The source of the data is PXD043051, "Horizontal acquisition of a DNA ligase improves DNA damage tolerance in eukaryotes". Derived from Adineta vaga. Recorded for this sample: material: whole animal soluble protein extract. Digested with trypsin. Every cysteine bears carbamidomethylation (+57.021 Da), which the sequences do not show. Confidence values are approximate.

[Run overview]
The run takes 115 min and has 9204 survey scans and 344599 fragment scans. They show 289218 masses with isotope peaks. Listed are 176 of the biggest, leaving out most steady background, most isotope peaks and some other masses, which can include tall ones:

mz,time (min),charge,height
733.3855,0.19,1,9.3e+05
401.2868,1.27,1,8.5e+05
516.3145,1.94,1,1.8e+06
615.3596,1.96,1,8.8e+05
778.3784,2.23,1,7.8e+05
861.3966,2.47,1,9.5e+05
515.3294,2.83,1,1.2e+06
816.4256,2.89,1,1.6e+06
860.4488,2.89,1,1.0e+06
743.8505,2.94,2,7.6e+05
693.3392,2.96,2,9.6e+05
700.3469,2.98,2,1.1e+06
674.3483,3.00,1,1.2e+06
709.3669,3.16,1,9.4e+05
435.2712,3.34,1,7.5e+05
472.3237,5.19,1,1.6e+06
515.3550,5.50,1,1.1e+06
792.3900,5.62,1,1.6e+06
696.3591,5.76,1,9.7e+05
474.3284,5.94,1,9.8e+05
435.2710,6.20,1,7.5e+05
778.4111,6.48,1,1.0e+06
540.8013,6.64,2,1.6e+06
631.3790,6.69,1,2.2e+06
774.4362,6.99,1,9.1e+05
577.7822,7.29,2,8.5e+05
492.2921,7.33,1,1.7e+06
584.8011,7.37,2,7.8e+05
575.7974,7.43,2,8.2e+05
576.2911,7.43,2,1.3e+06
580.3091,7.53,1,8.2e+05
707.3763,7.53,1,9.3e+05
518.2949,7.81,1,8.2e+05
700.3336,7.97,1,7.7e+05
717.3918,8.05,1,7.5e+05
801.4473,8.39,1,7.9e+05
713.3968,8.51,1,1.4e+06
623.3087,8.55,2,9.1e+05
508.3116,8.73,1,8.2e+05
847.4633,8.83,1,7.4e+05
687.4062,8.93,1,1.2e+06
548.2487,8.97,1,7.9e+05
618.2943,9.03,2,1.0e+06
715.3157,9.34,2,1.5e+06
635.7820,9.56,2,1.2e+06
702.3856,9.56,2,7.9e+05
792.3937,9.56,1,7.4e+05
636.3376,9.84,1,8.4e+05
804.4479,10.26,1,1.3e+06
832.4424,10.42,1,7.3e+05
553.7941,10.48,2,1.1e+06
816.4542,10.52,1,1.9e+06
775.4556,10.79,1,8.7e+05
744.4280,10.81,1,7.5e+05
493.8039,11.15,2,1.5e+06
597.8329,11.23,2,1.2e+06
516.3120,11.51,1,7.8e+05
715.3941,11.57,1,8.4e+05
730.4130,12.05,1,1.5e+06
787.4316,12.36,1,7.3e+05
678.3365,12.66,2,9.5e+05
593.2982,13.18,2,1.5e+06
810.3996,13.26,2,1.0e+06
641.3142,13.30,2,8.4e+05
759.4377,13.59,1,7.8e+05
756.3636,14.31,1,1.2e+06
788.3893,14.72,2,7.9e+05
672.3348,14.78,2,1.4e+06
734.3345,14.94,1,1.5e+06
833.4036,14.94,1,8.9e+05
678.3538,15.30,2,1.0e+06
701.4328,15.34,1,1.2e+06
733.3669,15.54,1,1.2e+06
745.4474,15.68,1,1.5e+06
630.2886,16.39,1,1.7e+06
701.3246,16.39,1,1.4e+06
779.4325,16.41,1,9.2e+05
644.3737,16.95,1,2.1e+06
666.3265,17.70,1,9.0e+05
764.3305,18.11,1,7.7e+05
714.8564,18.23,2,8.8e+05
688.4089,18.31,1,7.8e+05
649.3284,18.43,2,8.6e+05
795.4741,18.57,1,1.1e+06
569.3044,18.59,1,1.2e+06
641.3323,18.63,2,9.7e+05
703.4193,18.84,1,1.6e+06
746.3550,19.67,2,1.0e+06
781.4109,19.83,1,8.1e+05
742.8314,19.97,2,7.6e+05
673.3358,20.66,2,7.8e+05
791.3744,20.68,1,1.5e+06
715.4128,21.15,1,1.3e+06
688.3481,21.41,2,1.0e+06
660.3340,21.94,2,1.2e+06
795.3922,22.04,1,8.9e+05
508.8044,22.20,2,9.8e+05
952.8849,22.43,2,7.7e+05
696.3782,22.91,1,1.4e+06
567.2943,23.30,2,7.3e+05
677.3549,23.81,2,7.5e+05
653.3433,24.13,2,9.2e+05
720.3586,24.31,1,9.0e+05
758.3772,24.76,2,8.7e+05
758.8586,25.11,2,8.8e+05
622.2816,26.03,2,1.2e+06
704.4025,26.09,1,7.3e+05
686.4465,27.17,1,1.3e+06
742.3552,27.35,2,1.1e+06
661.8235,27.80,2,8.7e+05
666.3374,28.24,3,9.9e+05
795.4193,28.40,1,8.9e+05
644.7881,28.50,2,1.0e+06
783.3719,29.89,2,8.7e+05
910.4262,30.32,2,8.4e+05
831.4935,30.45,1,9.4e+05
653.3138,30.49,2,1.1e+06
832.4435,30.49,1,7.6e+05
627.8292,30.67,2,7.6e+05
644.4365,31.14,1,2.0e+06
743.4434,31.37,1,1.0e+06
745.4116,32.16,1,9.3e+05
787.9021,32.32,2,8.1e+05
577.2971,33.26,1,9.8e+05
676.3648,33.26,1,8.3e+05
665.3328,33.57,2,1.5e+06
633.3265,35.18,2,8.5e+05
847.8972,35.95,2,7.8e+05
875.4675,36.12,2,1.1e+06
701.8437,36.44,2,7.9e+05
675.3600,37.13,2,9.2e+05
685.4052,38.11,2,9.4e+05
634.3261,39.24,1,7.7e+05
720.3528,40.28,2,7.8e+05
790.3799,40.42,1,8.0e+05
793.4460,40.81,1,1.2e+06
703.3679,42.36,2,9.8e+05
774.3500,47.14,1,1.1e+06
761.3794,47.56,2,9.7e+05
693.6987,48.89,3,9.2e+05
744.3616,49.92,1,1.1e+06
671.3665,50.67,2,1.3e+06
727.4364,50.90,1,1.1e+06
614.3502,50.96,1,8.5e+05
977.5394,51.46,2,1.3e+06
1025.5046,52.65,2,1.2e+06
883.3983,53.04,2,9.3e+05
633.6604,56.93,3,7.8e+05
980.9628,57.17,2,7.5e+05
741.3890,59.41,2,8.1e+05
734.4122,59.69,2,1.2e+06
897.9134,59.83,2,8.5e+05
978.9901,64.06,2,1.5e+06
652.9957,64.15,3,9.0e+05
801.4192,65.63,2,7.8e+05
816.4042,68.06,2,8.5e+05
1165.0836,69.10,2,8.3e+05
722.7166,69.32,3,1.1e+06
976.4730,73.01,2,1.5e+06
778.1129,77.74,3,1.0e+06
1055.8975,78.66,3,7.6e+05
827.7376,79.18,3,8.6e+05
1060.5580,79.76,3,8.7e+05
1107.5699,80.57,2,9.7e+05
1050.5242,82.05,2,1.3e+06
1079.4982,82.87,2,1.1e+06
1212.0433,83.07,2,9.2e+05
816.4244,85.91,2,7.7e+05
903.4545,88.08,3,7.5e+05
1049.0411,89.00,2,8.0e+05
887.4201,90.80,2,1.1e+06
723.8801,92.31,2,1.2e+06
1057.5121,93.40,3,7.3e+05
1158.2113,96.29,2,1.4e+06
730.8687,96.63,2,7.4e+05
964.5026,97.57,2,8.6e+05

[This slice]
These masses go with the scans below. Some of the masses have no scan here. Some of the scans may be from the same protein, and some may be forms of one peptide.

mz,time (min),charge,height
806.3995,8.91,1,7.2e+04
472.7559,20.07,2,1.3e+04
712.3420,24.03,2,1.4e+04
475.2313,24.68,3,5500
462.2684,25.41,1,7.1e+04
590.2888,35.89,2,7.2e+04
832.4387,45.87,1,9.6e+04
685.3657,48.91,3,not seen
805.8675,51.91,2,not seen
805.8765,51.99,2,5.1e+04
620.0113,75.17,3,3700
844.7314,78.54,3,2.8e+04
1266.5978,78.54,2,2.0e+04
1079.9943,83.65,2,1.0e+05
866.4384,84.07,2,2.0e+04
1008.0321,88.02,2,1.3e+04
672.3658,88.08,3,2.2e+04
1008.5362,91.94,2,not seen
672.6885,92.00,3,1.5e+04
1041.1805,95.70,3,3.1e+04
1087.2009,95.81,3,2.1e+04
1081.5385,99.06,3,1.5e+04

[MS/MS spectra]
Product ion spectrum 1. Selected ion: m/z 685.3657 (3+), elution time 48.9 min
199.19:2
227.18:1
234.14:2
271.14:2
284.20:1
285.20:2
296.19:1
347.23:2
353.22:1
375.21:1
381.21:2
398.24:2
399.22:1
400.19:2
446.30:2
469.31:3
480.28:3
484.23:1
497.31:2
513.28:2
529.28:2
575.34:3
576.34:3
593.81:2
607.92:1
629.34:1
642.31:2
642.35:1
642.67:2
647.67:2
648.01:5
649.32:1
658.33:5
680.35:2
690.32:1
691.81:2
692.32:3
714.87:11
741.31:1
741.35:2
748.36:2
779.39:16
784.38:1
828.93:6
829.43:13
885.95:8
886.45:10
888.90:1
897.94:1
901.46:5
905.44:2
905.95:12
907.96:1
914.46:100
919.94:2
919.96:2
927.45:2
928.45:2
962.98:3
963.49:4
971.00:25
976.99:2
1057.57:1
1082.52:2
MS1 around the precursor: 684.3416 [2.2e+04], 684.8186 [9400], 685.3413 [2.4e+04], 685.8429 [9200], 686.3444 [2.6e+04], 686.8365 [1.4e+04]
Peak annotations: 234.14 is y2 +SK, 347.23 is y3 +L, 446.30 is y4 +V, 575.34 is y5 +E, 901.46 is y8 +PND, 1057.57 is y9 +R, 529.28 is y9 2+, 593.81 is y10 2+ +E, 658.33 is y11 2+ +E, 714.87 is y12 2+ +L, 779.39 is y13 2+ +E, 828.93 is y14 2+ +V, 885.95 is y15 2+ +N, 914.46 is y16 2+ +G, 971.00 is y17 2+ +I, 647.67 is y17 3+, 227.18 is b2 +II, 398.24 is b4 +GN, 497.31 is b5 +V, 649.32 is y11-H2O 2+, 905.44 is y16-H2O 2+, 905.95 is y16-NH3 2+, 381.21 is b4-NH3, 480.28 is b5-NH3, 400.19 is int GNVE, 886.45 is y15 2+ 13C
Best match: IIGNVELEERPNDEVLSK
Confidence: 99%
Protein: Uncharacterized protein (EDS130_LOCUS4649, A0A813SNH9, Adineta ricciae)

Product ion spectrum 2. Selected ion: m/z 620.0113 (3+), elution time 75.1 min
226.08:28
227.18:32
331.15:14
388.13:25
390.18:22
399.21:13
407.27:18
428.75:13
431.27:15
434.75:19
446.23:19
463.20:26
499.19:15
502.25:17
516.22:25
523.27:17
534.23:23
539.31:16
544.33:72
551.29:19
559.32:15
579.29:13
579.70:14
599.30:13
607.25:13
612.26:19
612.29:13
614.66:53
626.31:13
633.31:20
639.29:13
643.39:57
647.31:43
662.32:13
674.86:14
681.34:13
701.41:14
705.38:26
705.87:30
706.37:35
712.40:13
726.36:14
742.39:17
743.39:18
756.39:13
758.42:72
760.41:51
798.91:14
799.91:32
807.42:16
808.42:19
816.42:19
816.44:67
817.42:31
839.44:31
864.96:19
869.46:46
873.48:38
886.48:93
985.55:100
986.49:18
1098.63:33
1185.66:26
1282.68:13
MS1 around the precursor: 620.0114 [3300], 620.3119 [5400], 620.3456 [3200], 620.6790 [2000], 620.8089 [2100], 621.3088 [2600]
Peak annotations: 407.27 is y3 +FIK, 544.33 is y4 +H, 643.39 is y5 +V, 758.42 is y6 +D, 886.48 is y7 +Q, 985.55 is y8 +V, 1098.63 is y9 +L, 1185.66 is y10 +S, 816.44 is y14 2+, 227.18 is b2 +LI, 431.27 is b4 +GF, 559.32 is b5 +Q, 760.41 is b7 +NS, 873.48 is b8 +L, 799.91 is b14 2+, 869.46 is y7-NH3, 434.75 is y7-H2O 2+, 1282.68 is y11-NH3, 705.38 is y12-H2O 2+, 705.87 is y12-NH3 2+, 807.42 is y14-H2O 2+, 742.39 is b7-H2O, 390.18 is int FQN, 706.37 is y12-NH3 2+ 13C
Best match: LIGFQNSLVQDVHFIK
Confidence: 99%
Protein: T-cell immunomodulatory protein TIP C2 domain-containing protein (IZO911_LOCUS8079, A0A813U1X6, Adineta steineri)

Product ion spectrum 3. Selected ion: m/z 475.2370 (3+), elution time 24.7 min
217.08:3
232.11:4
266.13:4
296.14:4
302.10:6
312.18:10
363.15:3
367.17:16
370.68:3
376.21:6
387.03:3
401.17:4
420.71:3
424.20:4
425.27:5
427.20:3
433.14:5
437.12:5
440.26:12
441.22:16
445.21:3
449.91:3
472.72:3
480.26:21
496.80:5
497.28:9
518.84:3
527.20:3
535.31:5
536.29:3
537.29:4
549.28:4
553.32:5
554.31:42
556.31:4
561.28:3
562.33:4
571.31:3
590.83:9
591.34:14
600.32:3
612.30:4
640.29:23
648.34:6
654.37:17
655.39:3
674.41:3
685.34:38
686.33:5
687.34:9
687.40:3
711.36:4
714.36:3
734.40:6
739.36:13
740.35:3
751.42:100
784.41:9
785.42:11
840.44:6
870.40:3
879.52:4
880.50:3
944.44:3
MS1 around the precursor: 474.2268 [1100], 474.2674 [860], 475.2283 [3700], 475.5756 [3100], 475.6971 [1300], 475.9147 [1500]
Peak annotations: 312.18 is y2 +HR, 441.22 is y3 +E, 554.31 is y4 +L, 685.34 is y5 +M, 784.41 is y6 +V, 944.44 is y7 +C, 472.72 is y7 2+, 367.17 is b4, 480.26 is b5 +I, 640.29 is b6 +C, 739.36 is b7 +V, 870.40 is b8 +M, 424.20 is y3-NH3, 536.29 is y4-H2O, 612.30 is a6, 711.36 is a7, 266.13 is int HGA
Best match: THGAICVMLEHR
Confidence: 99%
Protein: ENT domain-containing protein (XAT740_LOCUS21469, A0A814TEL1, Adineta ricciae)
Likely interfering peptide: DEGMLKPTQLHR, charge 3, m/z 475.58; its peaks: 302.10 is b3, 425.27 is y3, 433.14 is b4, 553.32 is y4, 654.37 is y5, 751.42 is y6, 879.52 is y7

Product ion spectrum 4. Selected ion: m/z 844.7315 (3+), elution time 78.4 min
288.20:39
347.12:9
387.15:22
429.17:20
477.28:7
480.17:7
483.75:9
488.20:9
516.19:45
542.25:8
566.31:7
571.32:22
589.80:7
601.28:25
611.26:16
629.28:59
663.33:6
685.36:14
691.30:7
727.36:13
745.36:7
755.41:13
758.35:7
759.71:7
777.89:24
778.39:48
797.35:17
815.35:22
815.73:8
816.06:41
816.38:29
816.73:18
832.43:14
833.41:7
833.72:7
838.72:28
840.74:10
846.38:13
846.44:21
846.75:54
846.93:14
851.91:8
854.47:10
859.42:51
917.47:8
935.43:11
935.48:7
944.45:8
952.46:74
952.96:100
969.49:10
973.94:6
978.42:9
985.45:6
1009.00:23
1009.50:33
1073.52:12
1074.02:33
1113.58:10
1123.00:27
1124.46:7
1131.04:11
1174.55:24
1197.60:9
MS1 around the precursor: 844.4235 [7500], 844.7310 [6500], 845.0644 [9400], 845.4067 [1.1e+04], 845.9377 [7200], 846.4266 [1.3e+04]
Peak annotations: 288.20 is y2 +IR, 571.32 is y5 +PAD, 685.36 is y6 +N, 832.43 is y7 +F, 969.49 is y8 +H, 1197.60 is y10 +LD, 663.33 is y11 2+ +Q, 727.36 is y12 2+ +Q, 777.89 is y13 2+ +T, 859.42 is y14 2+ +Y, 952.46 is y15 2+ +W, 1009.00 is y16 2+ +I, 1073.52 is y17 2+ +E, 1131.04 is y18 2+ +D, 1174.55 is y19 2+ +S, 387.15 is b4, 516.19 is b5 +E, 629.28 is b6 +I, 815.35 is b7 +W, 978.42 is b8 +Y, 1123.00 is b19 2+, 611.26 is b6-H2O, 797.35 is b7-H2O, 488.20 is a5, 601.28 is a6, 838.72 is precursor-H2O 3+, 429.17 is int PSDE, 542.25 is int PSDEI, 952.96 is y15 2+ 13C, 1009.50 is y16 2+ 13C
Best match: SPSDEIWYTQQLDHFNPADIR
Confidence: 99%
Protein: a variant or close relative of ENT domain-containing protein (XAT740_LOCUS21469, A0A814TEL1, Adineta ricciae)

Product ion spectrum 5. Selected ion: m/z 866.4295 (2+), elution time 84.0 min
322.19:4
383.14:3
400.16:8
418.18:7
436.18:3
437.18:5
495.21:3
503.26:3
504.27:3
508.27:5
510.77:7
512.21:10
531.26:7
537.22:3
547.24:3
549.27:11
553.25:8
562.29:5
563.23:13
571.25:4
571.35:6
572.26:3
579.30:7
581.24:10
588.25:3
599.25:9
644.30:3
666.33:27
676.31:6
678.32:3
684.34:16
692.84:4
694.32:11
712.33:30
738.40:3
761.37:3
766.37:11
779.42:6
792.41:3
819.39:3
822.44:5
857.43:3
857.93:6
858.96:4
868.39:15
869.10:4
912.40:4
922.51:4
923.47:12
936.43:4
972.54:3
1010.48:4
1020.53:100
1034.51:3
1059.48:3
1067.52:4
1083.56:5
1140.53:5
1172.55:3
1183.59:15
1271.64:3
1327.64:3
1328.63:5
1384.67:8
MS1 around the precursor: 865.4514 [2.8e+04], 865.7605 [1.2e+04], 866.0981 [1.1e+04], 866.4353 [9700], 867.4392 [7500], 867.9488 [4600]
Peak annotations: 322.19 is y2 +FR, 508.27 is y3 +W, 579.30 is y4 +A, 666.33 is y5 +S, 779.42 is y6 +L, 923.47 is y8 +GS, 1020.53 is y9 +P, 510.77 is y9 2+, 1183.59 is y10 +Y, 1327.64 is y12 +GS, 1384.67 is y13 +G, 692.84 is y13 2+, 766.37 is y14 2+ +F, 549.27 is b6, 712.33 is b7 +Y, 531.26 is b6-H2O, 694.32 is b7-H2O, 684.34 is a7, 857.43 is precursor-H2O 2+, 1328.63 is y12 13C
Best match: ISFGGSYPGSLSAWFR
Confidence: 99%
Protein: ENT domain-containing protein (XAT740_LOCUS21469, A0A814TEL1, Adineta ricciae)

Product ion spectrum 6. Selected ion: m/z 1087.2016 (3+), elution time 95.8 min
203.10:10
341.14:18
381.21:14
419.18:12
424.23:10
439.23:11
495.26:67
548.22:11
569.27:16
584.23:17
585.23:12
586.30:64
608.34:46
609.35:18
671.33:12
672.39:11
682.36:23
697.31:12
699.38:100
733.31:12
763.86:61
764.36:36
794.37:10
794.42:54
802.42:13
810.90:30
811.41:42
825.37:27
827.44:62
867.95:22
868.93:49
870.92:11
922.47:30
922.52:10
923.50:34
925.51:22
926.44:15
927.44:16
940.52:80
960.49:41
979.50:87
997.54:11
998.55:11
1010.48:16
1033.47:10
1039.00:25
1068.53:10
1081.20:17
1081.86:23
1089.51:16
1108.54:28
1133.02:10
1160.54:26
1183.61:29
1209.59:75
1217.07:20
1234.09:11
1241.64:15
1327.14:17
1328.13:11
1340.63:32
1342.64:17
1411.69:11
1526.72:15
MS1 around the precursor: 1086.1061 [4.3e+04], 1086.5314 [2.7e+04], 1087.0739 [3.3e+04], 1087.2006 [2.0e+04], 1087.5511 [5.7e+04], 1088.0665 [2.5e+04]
Peak annotations: 381.21 is y3 +YAK, 495.26 is y4 +N, 608.34 is y5 +I, 794.42 is y6 +W, 922.47 is y7 +Q, 979.50 is y8 +G, 1108.54 is y9 +E, 1209.59 is y10 +T, 1340.63 is y11 +M, 1526.72 is y12 +W, 763.86 is y12 2+, 868.93 is y14 2+ +PI, 926.44 is y15 2+ +D, 1010.48 is y17 2+ +PA, 1039.00 is y18 2+ +G, 1160.54 is y21 2+ +GGE, 1217.07 is y22 2+ +I, 439.23 is b5, 586.30 is b6 +F, 699.38 is b7 +I, 827.44 is b8 +Q, 940.52 is b9 +I, 997.54 is b10 +G, 1183.61 is b12 +GE, 569.27 is b6-NH3, 682.36 is b7-NH3, 922.52 is b9-H2O, 923.50 is b9-NH3, 1081.20 is precursor-H2O 3+, 341.14 is int GEGP, 419.18 is int WMT, 548.22 is int WMTE, 998.55 is b10 13C
Best match: QGGPVFIQIGGEGPADPIWMTEGQWINYAK
Confidence: 99%
Protein: ENT domain-containing protein (XAT740_LOCUS21469, A0A814TEL1, Adineta ricciae)

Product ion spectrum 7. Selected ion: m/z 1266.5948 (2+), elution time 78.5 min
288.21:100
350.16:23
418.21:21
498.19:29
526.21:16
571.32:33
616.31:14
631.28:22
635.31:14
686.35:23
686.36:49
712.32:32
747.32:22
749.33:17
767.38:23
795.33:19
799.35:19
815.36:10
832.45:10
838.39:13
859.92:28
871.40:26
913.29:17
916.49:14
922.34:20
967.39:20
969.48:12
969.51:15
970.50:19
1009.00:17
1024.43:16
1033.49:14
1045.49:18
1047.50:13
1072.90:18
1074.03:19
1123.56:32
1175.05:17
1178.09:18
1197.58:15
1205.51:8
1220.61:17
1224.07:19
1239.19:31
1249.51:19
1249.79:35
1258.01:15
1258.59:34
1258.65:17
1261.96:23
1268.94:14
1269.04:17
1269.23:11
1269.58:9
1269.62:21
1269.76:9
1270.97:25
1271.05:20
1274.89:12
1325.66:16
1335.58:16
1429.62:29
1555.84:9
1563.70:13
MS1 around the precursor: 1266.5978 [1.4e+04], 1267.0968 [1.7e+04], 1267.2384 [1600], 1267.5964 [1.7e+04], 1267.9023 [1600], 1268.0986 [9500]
The same neutral mass as scan 4, in a different charge state and at about the same time. The peaks in common include that scan's b7, y2, y5, y7, y8, y10 and y16 2+.
Peak annotations: 288.21 is y2 +IR, 571.32 is y5 +PAD, 832.45 is y7 +FN, 969.48 is y8 +H, 1197.58 is y10 +LD, 1325.66 is y11 +Q, 1009.00 is y16 2+, 815.36 is b7, 1335.58 is b11, 1563.70 is b13 +LD, 498.19 is b5-H2O
Best match: SPSDEIWYTQQLDHFNPADIR
Confidence: 90%
Protein: a variant or close relative of ENT domain-containing protein (XAT740_LOCUS21469, A0A814TEL1, Adineta ricciae)

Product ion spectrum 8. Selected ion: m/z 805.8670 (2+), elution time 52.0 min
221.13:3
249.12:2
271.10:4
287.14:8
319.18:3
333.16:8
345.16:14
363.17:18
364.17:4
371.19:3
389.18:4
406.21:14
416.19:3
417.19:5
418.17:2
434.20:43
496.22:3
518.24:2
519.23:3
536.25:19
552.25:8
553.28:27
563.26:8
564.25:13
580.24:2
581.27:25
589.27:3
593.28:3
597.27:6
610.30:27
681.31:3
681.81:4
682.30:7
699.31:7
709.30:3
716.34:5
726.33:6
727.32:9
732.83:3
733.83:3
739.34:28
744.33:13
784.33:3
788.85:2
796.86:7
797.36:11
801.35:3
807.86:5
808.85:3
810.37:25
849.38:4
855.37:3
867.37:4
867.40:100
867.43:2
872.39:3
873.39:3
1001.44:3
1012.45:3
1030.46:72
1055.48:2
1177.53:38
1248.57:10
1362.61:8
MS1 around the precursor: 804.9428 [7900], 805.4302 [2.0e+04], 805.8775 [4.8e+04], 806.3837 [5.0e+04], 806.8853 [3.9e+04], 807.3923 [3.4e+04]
Peak annotations: 319.18 is y3 +GSR, 406.21 is y4 +S, 553.28 is y5 +F, 610.30 is y6 +G, 739.34 is y7 +E, 810.37 is y8 +A, 867.40 is y9 +G, 1030.46 is y10 +Y, 1177.53 is y11 +F, 589.27 is y11 2+, 1248.57 is y12 +A, 1362.61 is y13 +N, 681.81 is y13 2+, 249.12 is b2 +FT, 363.17 is b3 +N, 434.20 is b4 +A, 581.27 is b5 +F, 744.33 is b6 +Y, 801.35 is b7 +G, 872.39 is b8 +A, 1001.44 is b9 +E, 389.18 is y4-NH3, 536.25 is y5-NH3, 849.38 is y9-H2O, 1012.45 is y10-H2O, 345.16 is b3-H2O, 416.19 is b4-H2O, 563.26 is b5-H2O, 564.25 is b5-NH3, 726.33 is b6-H2O, 784.33 is b7-NH3, 855.37 is b8-NH3, 221.13 is a2, 716.34 is a6, 796.86 is precursor-H2O 2+, 797.36 is precursor-NH3 2+, 287.14 is int TNA, 333.16 is int NAF, 496.22 is int NAFY
Best match: FTNAFYGAEGFSGSR
Confidence: 99%
Protein: a variant or close relative of ENT domain-containing protein (XAT740_LOCUS21469, A0A814TEL1, Adineta ricciae)

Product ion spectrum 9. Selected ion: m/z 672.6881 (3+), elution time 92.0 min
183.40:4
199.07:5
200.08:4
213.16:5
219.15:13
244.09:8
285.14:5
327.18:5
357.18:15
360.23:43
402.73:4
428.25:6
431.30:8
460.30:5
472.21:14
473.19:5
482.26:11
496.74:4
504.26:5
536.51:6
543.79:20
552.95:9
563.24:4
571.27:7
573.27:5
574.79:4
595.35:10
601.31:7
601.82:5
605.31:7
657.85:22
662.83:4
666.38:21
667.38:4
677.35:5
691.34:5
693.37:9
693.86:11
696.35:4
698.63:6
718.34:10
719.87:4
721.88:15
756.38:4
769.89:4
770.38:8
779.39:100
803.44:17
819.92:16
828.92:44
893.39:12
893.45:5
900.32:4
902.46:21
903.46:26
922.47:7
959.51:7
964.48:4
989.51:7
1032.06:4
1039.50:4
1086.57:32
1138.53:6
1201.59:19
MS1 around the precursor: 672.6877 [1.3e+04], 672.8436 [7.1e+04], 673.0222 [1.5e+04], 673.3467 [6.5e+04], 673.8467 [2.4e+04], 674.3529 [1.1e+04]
Peak annotations: 482.26 is y4, 595.35 is y5 +L, 666.38 is y6 +A, 803.44 is y7 +H, 1086.57 is y9 +PW, 543.79 is y9 2+, 1201.59 is y10 +D, 601.31 is y10 2+, 657.85 is y11 2+ +I, 693.37 is y12 2+ +A, 721.88 is y13 2+ +G, 779.39 is y14 2+ +N(deam), 828.92 is y15 2+ +V, 552.95 is y15 3+, 902.46 is y16 2+ +F, 360.23 is b3 +VLF, 770.38 is y14-H2O 2+, 819.92 is y15-H2O 2+, 893.45 is y16-H2O 2+, 357.18 is int N(deam)GAI
Best match: VLFVN(deam)GAIDPWHALSFTK
Confidence: 99%
Protein: ENT domain-containing protein (XAT740_LOCUS21469, A0A814TEL1, Adineta ricciae)

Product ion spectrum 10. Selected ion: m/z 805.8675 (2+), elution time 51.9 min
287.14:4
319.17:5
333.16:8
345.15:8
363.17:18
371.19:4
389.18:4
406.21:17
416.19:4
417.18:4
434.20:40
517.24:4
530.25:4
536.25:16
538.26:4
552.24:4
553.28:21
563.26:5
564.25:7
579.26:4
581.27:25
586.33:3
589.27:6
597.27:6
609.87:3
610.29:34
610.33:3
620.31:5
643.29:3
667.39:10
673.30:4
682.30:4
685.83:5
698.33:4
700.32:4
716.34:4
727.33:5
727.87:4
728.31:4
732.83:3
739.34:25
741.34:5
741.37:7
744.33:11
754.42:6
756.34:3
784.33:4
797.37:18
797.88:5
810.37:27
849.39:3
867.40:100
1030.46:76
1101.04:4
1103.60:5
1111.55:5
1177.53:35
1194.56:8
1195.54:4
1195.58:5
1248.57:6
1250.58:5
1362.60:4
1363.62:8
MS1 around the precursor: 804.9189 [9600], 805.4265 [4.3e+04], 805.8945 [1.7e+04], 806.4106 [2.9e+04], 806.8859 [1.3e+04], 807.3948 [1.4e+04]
The same precursor as scan 8 and at about the same time. Shared peaks include scan 8's y7, y8, y9, y10, y11, y11 2+, y12 and y13.
Peak annotations: 319.17 is y3 +GSR, 406.21 is y4 +S, 553.28 is y5 +F, 610.29 is y6 +G, 739.34 is y7 +E, 810.37 is y8 +A, 867.40 is y9 +G, 1030.46 is y10 +Y, 1177.53 is y11 +F, 589.27 is y11 2+, 1248.57 is y12 +A, 1362.60 is y13 +N, 363.17 is b3 +FTN, 434.20 is b4 +A, 581.27 is b5 +F, 744.33 is b6 +Y, 389.18 is y4-NH3, 536.25 is y5-NH3, 849.39 is y9-H2O, 345.15 is b3-H2O, 416.19 is b4-H2O, 417.18 is b4-NH3, 563.26 is b5-H2O, 564.25 is b5-NH3, 784.33 is b7-NH3, 716.34 is a6, 287.14 is int TNA, 333.16 is int NAF
Best match: FTNAFYGAEGFSGSR
Confidence: 99%
Protein: a variant or close relative of ENT domain-containing protein (XAT740_LOCUS21469, A0A814TEL1, Adineta ricciae)

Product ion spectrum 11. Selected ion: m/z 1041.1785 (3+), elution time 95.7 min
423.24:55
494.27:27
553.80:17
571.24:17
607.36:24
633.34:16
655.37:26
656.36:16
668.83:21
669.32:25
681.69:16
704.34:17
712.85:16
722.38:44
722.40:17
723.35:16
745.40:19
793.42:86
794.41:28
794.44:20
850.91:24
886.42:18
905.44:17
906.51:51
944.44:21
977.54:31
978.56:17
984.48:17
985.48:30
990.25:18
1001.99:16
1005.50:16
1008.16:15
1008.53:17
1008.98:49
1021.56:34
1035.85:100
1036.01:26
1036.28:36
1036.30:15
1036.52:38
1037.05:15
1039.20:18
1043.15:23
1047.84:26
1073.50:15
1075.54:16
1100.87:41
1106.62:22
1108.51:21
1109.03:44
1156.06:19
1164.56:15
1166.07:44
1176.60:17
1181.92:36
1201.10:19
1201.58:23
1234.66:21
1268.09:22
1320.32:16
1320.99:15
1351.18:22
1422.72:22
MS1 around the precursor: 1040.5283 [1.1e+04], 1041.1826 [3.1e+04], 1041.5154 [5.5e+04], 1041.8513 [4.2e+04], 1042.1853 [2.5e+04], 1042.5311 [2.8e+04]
Peak annotations: no assignments
Best match: none found

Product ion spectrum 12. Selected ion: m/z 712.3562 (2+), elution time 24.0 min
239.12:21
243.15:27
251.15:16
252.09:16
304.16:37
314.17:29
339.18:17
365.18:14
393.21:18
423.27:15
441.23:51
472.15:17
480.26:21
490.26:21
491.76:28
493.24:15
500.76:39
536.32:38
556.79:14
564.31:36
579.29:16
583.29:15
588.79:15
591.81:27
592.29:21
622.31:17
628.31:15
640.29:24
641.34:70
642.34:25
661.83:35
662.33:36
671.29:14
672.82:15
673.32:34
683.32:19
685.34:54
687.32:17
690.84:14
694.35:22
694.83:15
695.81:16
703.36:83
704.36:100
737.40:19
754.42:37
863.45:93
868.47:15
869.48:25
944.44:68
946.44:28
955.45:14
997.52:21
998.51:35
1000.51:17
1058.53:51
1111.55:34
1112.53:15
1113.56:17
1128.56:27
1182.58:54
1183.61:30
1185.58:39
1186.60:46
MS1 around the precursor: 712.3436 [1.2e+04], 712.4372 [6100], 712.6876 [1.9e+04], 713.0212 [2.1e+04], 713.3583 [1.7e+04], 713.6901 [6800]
The same neutral mass as scan 3, at another charge. Shared peaks include scan 3's b5, b6, y3, y5 and y7.
Peak annotations: 441.23 is y3 +EHR, 685.34 is y5 +ML, 944.44 is y7 +CV, 1128.56 is y9 +AI, 1185.58 is y10 +G, 661.83 is y11 2+ +H, 239.12 is b2 +TH, 480.26 is b5 +GAI, 640.29 is b6 +C, 1112.53 is b10, 1111.55 is y9-NH3, 662.33 is y11 2+ 13C
Best match: THGAICVMLEHR
Confidence: 99%
Protein: ENT domain-containing protein (XAT740_LOCUS21469, A0A814TEL1, Adineta ricciae)

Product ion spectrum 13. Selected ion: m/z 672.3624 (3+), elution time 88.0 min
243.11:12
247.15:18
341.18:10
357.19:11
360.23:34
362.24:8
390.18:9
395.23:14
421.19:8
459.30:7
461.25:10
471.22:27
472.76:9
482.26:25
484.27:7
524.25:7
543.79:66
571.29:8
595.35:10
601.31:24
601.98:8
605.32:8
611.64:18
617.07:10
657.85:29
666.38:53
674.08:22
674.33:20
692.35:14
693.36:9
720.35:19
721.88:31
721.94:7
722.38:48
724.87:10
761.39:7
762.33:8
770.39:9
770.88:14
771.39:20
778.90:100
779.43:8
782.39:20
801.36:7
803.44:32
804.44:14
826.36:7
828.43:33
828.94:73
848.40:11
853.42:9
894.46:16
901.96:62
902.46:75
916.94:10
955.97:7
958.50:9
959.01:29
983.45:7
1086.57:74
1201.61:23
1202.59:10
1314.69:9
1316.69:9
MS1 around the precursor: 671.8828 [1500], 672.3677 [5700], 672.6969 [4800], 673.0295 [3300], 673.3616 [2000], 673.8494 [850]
Against scan 9, the neutral mass is about 0.98 Da lighter. Shared peaks include scan 9's y7, y9, y9 2+, y10, y10 2+, y11 2+, y12 2+ and y13 2+. Shifted by that mass, divided by the ion's charge: that scan's y14 2+ to 778.90, y15 2+ to 828.43, y16 2+ to 901.96.
Peak annotations: 395.23 is y3 +FTK, 482.26 is y4 +S, 595.35 is y5 +L, 666.38 is y6 +A, 803.44 is y7 +H, 1086.57 is y9 +PW, 543.79 is y9 2+, 1201.61 is y10 +D, 601.31 is y10 2+, 1314.69 is y11 +I, 657.85 is y11 2+, 693.36 is y12 2+ +A, 721.88 is y13 2+ +G, 778.90 is y14 2+ +N, 828.43 is y15 2+ +V, 901.96 is y16 2+ +F, 958.50 is y17 2+ +L, 360.23 is b3 +VLF, 459.30 is b4 +V, 770.39 is y14-NH3 2+, 243.11 is int NGA, 247.15 is int FV, 605.32 is int PWHAL, 692.35 is int PWHALS, 722.38 is y13 2+ 13C, 902.46 is y16 2+ 13C
Best match: VLFVNGAIDPWHALSFTK
Confidence: 99%
Protein: ENT domain-containing protein (XAT740_LOCUS21469, A0A814TEL1, Adineta ricciae)

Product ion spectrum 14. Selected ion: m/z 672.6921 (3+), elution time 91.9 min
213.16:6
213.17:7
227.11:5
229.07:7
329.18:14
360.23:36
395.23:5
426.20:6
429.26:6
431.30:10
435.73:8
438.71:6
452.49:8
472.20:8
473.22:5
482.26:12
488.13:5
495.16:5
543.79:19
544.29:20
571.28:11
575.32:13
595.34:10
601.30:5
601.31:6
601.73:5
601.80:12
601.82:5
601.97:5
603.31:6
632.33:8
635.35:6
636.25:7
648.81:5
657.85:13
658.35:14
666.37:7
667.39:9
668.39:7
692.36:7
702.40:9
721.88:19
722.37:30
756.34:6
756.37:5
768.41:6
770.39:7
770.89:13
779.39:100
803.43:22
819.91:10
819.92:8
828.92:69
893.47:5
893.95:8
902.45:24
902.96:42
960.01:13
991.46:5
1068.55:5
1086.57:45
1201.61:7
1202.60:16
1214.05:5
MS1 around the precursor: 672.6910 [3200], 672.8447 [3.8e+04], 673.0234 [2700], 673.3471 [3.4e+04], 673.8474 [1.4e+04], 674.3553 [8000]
The same precursor as scan 9 and at about the same time. The peaks in common include that scan's y9 2+, y10, y10 2+, y11 2+, y13 2+, y14 2+, y15 2+ and y16 2+.
Peak annotations: 395.23 is y3 +FTK, 482.26 is y4 +S, 595.34 is y5 +L, 666.37 is y6 +A, 803.43 is y7 +H, 1086.57 is y9 +PW, 543.79 is y9 2+, 1201.61 is y10 +D, 601.30 is y10 2+, 657.85 is y11 2+ +I, 721.88 is y13 2+ +GA, 779.39 is y14 2+ +N(deam), 828.92 is y15 2+ +V, 902.45 is y16 2+ +F, 601.97 is y16 3+, 213.16 is b2 +VL, 360.23 is b3 +F, 1068.55 is y9-H2O, 770.39 is y14-H2O 2+, 770.89 is y14-NH3 2+, 819.92 is y15-H2O 2+, 893.95 is y16-NH3 2+, 544.29 is y9 2+ 13C, 658.35 is y11 2+ 13C, 722.37 is y13 2+ 13C, 902.96 is y16 2+ 13C
Best match: VLFVN(deam)GAIDPWHALSFTK
Confidence: 98%
Protein: ENT domain-containing protein (XAT740_LOCUS21469, A0A814TEL1, Adineta ricciae)

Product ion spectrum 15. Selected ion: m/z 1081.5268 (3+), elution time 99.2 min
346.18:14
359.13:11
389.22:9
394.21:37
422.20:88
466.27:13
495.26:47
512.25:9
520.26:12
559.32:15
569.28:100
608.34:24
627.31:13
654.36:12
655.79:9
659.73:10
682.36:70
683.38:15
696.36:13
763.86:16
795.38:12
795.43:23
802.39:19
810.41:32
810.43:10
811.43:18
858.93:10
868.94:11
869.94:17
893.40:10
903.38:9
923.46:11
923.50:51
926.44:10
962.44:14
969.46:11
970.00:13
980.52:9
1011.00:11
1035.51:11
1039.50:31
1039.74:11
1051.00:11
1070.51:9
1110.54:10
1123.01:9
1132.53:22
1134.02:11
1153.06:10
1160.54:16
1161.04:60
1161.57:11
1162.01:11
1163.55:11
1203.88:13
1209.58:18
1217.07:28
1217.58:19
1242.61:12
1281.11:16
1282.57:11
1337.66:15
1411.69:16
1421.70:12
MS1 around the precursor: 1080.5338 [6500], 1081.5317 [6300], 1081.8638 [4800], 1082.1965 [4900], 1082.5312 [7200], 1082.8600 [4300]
Compared with scan 6, this peptide measures about 17.02 Da lighter. The peaks in common include scan 6's y4, y5, y10, y12 2+, y14 2+, y15 2+, y21 2+ and y22 2+. Moved by the same mass: that scan's b5 to 422.20, b6 to 569.28, b7 to 682.36, b8 to 810.41, b9 to 923.50.
Peak annotations: 495.26 is y4, 608.34 is y5 +I, 1209.58 is y10, 763.86 is y12 2+ +WM, 868.94 is y14 2+ +PI, 926.44 is y15 2+ +D, 1160.54 is y21 2+, 1217.07 is y22 2+ +I, 1281.11 is y23 2+ +Q, 1337.66 is y24 2+ +I, 422.20 is b5, 569.28 is b6 +F, 682.36 is b7 +I, 810.41 is b8 +Q, 923.50 is b9 +I, 980.52 is b10 +G, 1123.01 is y20-H2O 2+, 394.21 is a5, 654.36 is a7, 389.22 is int FIQ, 512.25 is int DPIW
Best match: (pyro)-QGGPVFIQIGGEGPADPIWMTEGQWINYAK
Confidence: 90%
Protein: ENT domain-containing protein (XAT740_LOCUS21469, A0A814TEL1, Adineta ricciae)

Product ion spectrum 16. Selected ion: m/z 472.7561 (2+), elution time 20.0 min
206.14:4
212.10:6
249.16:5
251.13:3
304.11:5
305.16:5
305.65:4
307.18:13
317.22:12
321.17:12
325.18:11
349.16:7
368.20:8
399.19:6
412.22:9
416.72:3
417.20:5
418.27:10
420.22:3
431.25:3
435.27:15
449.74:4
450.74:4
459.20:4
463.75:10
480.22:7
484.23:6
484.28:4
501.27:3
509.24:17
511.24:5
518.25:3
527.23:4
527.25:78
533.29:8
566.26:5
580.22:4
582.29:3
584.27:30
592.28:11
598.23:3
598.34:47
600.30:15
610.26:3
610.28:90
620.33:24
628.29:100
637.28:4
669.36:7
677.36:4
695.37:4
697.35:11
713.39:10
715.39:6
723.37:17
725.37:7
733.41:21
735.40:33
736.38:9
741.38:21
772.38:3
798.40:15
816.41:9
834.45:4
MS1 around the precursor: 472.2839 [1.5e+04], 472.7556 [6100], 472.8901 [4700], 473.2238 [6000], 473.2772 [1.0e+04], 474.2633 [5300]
Peak annotations: 317.22 is y3 +IGK, 418.27 is y4 +T, 533.29 is y5 +D, 620.33 is y6 +S, 733.41 is y7 +I, 212.10 is b2 +QT(-h2o), 325.18 is b3 +I, 412.22 is b4 +S, 527.25 is b5 +D, 628.29 is b6 +T, 741.38 is b7 +I, 798.40 is b8 +G, 715.39 is y7-H2O, 307.18 is b3-H2O, 509.24 is b5-H2O, 610.28 is b6-H2O, 723.37 is b7-H2O, 600.30 is a6, 713.39 is a7, 463.75 is precursor-H2O 2+, 304.11 is int SDT, 399.19 is int T(-h2o)ISD
Best match: QT(-h2o)ISDTIGK
Confidence: 85%
Protein: a variant or close relative of ENT domain-containing protein (XAT740_LOCUS21469, A0A814TEL1, Adineta ricciae)

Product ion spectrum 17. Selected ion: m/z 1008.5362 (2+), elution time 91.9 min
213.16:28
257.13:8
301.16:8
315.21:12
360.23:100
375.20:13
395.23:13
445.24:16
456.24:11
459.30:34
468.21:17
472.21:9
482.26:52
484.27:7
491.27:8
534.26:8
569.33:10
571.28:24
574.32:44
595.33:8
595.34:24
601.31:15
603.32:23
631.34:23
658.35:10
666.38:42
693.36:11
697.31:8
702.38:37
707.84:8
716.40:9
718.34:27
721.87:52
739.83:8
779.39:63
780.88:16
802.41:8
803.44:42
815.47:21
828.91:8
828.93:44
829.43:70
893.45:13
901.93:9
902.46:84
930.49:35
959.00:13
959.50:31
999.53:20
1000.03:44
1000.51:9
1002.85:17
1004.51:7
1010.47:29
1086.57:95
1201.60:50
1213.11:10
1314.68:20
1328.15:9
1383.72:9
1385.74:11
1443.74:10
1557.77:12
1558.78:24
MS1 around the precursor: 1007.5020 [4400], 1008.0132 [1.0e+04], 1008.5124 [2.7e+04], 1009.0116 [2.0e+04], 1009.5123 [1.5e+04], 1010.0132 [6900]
The same neutral mass as scan 14, in a different charge state and at about the same time. Shared peaks include scan 14's y7, y9, y10, y10 2+, y13 2+, y14 2+, y15 2+ and y16 2+.
Peak annotations: 395.23 is y3 +FTK, 482.26 is y4 +S, 595.34 is y5 +L, 666.38 is y6 +A, 803.44 is y7 +H, 1086.57 is y9 +PW, 1201.60 is y10 +D, 601.31 is y10 2+, 1314.68 is y11 +I, 1385.74 is y12 +A, 693.36 is y12 2+, 721.87 is y13 2+ +G, 1557.77 is y14 +N(deam), 779.39 is y14 2+, 828.93 is y15 2+ +V, 902.46 is y16 2+ +F, 959.00 is y17 2+ +L, 213.16 is b2 +VL, 360.23 is b3 +F, 459.30 is b4 +V, 574.32 is b5 +N(deam), 631.34 is b6 +G, 702.38 is b7 +A, 815.47 is b8 +I, 930.49 is b9 +D, 893.45 is y16-H2O 2+, 802.41 is b15-H2O 2+, 999.53 is precursor-H2O 2+, 829.43 is y15 2+ 13C, 1000.03 is precursor-H2O 2+ 13C
Best match: VLFVN(deam)GAIDPWHALSFTK
Confidence: 99%
Protein: ENT domain-containing protein (XAT740_LOCUS21469, A0A814TEL1, Adineta ricciae)

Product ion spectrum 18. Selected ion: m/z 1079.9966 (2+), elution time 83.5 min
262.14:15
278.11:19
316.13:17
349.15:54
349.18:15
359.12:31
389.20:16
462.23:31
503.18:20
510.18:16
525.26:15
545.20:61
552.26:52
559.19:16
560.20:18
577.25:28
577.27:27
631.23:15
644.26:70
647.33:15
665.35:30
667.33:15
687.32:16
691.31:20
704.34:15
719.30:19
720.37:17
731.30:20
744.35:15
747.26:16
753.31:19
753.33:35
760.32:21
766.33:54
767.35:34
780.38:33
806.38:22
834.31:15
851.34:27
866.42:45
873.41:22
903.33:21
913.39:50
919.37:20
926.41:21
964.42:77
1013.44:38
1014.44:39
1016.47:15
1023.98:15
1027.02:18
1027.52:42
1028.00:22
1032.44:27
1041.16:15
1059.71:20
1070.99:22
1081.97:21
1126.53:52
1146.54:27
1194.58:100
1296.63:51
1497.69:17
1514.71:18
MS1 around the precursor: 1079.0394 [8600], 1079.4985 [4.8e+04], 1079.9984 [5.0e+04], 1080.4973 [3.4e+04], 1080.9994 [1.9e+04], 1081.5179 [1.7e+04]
Peak annotations: 262.14 is y2 +DK, 766.33 is y7, 913.39 is y8 +F, 1194.58 is y11 +PLA, 278.11 is b2 +NY, 349.15 is b3 +A, 462.23 is b4 +I, 577.27 is b5 +D, 691.31 is y6-H2O, 1014.44 is y18-NH3 2+, 834.31 is b7-H2O, 1070.99 is precursor-H2O 2+
Best match: NYAIDDCIPLAFGDFNADK
Confidence: 90%
Protein: T-cell immunomodulatory protein TIP C2 domain-containing protein (IZO911_LOCUS8079, A0A813U1X6, Adineta steineri)

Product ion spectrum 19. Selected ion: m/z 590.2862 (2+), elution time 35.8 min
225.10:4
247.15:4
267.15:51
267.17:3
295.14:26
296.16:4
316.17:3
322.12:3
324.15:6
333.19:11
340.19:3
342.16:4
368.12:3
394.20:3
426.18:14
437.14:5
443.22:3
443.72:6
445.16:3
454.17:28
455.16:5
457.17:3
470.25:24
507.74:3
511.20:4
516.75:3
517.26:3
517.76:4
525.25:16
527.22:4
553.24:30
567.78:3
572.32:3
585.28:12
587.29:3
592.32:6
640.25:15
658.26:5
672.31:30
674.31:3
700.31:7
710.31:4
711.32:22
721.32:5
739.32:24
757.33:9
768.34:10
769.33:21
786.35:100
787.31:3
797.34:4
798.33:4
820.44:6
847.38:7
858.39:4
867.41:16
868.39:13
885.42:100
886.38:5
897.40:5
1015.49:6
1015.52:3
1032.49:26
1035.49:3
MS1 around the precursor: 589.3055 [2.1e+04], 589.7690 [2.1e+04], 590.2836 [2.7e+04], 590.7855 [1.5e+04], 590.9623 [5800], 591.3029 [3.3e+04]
Peak annotations: 333.19 is y2 +WK, 470.25 is y3 +H, 585.28 is y4 +D, 672.31 is y5 +S, 786.35 is y6 +N, 885.42 is y7 +V, 443.22 is y7 2+, 1032.49 is y8 +F, 516.75 is y8 2+, 295.14 is b2 +FF, 710.31 is b6, 847.38 is b7 +H, 316.17 is y2-NH3, 768.34 is y6-H2O, 769.33 is y6-NH3, 867.41 is y7-H2O, 868.39 is y7-NH3, 507.74 is y8-H2O 2+, 267.15 is a2, 247.15 is int FV, 324.15 is int HW, 454.17 is int NSDH
Best match: FFVNSDHWK
Confidence: 99%
Protein: ENT domain-containing protein (XAT740_LOCUS21469, A0A814TEL1, Adineta ricciae)

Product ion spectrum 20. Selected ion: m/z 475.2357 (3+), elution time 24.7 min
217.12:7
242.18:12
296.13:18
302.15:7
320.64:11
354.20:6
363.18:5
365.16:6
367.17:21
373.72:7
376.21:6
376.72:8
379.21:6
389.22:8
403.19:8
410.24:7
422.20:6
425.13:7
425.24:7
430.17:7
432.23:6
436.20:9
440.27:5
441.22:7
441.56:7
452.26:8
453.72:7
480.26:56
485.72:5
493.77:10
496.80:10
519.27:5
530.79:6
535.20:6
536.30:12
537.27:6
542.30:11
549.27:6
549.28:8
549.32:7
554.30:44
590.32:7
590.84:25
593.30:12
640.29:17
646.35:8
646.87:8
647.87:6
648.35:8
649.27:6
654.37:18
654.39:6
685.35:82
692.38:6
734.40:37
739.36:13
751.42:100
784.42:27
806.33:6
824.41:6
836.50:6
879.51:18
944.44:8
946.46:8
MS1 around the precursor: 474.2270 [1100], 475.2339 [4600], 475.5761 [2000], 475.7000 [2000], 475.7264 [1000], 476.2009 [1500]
Same precursor as scan 3 and at about the same time. Shared peaks include that scan's b5, b6, b7, y3, y4, y5, y6 and y7.
Peak annotations: 441.22 is y3 +EHR, 554.30 is y4 +L, 685.35 is y5 +M, 784.42 is y6 +V, 944.44 is y7 +C, 593.30 is y10 2+ +GAI, 441.56 is y11 3+ +H, 296.13 is b3 +THG, 367.17 is b4 +A, 480.26 is b5 +I, 640.29 is b6 +C, 320.64 is b6 2+, 739.36 is b7 +V, 536.30 is y4-H2O, 537.27 is y4-NH3, 452.26 is a5
Best match: THGAICVMLEHR
Confidence: 99%
Protein: ENT domain-containing protein (XAT740_LOCUS21469, A0A814TEL1, Adineta ricciae)

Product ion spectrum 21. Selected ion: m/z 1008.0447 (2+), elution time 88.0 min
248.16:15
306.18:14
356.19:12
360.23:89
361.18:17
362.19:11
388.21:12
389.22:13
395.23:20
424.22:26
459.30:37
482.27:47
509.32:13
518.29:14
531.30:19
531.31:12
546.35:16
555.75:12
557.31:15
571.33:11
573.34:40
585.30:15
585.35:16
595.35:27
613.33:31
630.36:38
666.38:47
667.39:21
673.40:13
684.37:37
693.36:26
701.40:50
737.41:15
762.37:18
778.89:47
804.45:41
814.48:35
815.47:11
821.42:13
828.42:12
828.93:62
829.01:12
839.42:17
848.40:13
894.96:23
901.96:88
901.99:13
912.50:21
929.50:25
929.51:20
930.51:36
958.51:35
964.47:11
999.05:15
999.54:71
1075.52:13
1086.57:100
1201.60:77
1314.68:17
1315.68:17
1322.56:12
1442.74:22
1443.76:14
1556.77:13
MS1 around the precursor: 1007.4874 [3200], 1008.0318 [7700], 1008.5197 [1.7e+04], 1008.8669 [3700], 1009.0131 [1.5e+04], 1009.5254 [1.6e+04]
The same neutral mass as scan 13, at another charge and at about the same time. The peaks in common include scan 13's y9, y10, y11, y12 2+, y14 2+, y15 2+, y16 2+ and y17 2+.
Peak annotations: 248.16 is y2 +TK, 395.23 is y3 +F, 482.27 is y4 +S, 595.35 is y5 +L, 666.38 is y6 +A, 1086.57 is y9 +PWH, 1201.60 is y10 +D, 1314.68 is y11 +I, 693.36 is y12 2+ +A, 1442.74 is y13 +G, 1556.77 is y14 +N, 778.89 is y14 2+, 828.42 is y15 2+ +V, 901.96 is y16 2+ +F, 958.51 is y17 2+ +L, 360.23 is b3 +VLF, 459.30 is b4 +V, 573.34 is b5 +N, 630.36 is b6 +G, 701.40 is b7 +A, 814.48 is b8 +I, 929.51 is b9 +D, 613.33 is b6-NH3, 684.37 is b7-NH3, 912.50 is b9-NH3, 673.40 is a7, 999.54 is precursor-NH3 2+, 356.19 is int NGAI, 361.18 is int FVN, 1315.68 is y11 13C
Best match: VLFVNGAIDPWHALSFTK
Confidence: 99%
Protein: ENT domain-containing protein (XAT740_LOCUS21469, A0A814TEL1, Adineta ricciae)

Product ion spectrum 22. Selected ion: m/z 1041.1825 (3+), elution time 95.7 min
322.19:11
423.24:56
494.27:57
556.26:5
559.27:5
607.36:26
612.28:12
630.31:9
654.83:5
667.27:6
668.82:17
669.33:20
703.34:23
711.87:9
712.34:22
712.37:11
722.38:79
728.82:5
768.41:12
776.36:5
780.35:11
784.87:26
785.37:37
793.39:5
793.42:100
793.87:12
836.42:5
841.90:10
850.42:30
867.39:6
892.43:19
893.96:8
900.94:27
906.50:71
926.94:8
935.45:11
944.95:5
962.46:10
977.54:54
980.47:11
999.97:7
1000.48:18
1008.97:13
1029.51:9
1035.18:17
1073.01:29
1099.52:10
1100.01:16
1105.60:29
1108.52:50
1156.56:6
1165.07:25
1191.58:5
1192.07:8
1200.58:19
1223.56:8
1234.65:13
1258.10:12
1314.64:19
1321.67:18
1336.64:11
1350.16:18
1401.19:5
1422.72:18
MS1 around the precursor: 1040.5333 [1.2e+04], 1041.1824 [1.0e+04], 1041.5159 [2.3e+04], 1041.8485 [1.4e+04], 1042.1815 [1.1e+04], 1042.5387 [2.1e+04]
Peak annotations: no assignments
Best match: none found

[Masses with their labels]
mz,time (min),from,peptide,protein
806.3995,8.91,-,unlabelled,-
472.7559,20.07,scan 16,QT(-h2o)ISDTIGK,a variant or close relative of ENT domain-containing protein (A0A814TEL1)
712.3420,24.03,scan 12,THGAICVMLEHR,ENT domain-containing protein (A0A814TEL1)
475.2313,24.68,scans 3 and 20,THGAICVMLEHR,ENT domain-containing protein (A0A814TEL1)
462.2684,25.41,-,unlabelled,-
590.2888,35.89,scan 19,FFVNSDHWK,ENT domain-containing protein (A0A814TEL1)
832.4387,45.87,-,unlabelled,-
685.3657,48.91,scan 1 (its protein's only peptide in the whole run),IIGNVELEERPNDEVLSK,Uncharacterized protein (A0A813SNH9) (rests on one peptide)
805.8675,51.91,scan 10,FTNAFYGAEGFSGSR,a variant or close relative of ENT domain-containing protein (A0A814TEL1)
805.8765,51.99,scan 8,FTNAFYGAEGFSGSR,a variant or close relative of ENT domain-containing protein (A0A814TEL1)
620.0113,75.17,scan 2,LIGFQNSLVQDVHFIK,T-cell immunomodulatory protein TIP C2 domain-containing protein (A0A813U1X6)
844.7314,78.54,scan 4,SPSDEIWYTQQLDHFNPADIR,a variant or close relative of ENT domain-containing protein (A0A814TEL1)
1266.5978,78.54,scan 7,SPSDEIWYTQQLDHFNPADIR,a variant or close relative of ENT domain-containing protein (A0A814TEL1)
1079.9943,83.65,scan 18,NYAIDDCIPLAFGDFNADK,T-cell immunomodulatory protein TIP C2 domain-containing protein (A0A813U1X6)
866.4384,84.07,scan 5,ISFGGSYPGSLSAWFR,ENT domain-containing protein (A0A814TEL1)
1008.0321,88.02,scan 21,VLFVNGAIDPWHALSFTK,ENT domain-containing protein (A0A814TEL1)
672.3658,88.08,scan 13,VLFVNGAIDPWHALSFTK,ENT domain-containing protein (A0A814TEL1)
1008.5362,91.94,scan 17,VLFVN(deam)GAIDPWHALSFTK,ENT domain-containing protein (A0A814TEL1)
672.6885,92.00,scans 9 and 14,VLFVN(deam)GAIDPWHALSFTK,ENT domain-containing protein (A0A814TEL1)
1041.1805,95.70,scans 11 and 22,unlabelled,-
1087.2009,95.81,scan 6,QGGPVFIQIGGEGPADPIWMTEGQWINYAK,ENT domain-containing protein (A0A814TEL1)
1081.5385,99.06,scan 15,(pyro)-QGGPVFIQIGGEGPADPIWMTEGQWINYAK,ENT domain-containing protein (A0A814TEL1)

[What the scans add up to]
- Scans 2 and 18: 2 peptides of T-cell immunomodulatory protein TIP C2 domain-containing protein (IZO911_LOCUS8079, A0A813U1X6, Adineta steineri). These scans cover residues 59-77 and 436-451 of its 654 residues.
- Scans 3, 4, 5, 6, 7, 8, 9, 10, 12, 13, 14, 15, 16, 17, 19, 20 and 21: 8 peptides of ENT domain-containing protein (XAT740_LOCUS21469, A0A814TEL1, Adineta ricciae) or of its close relatives.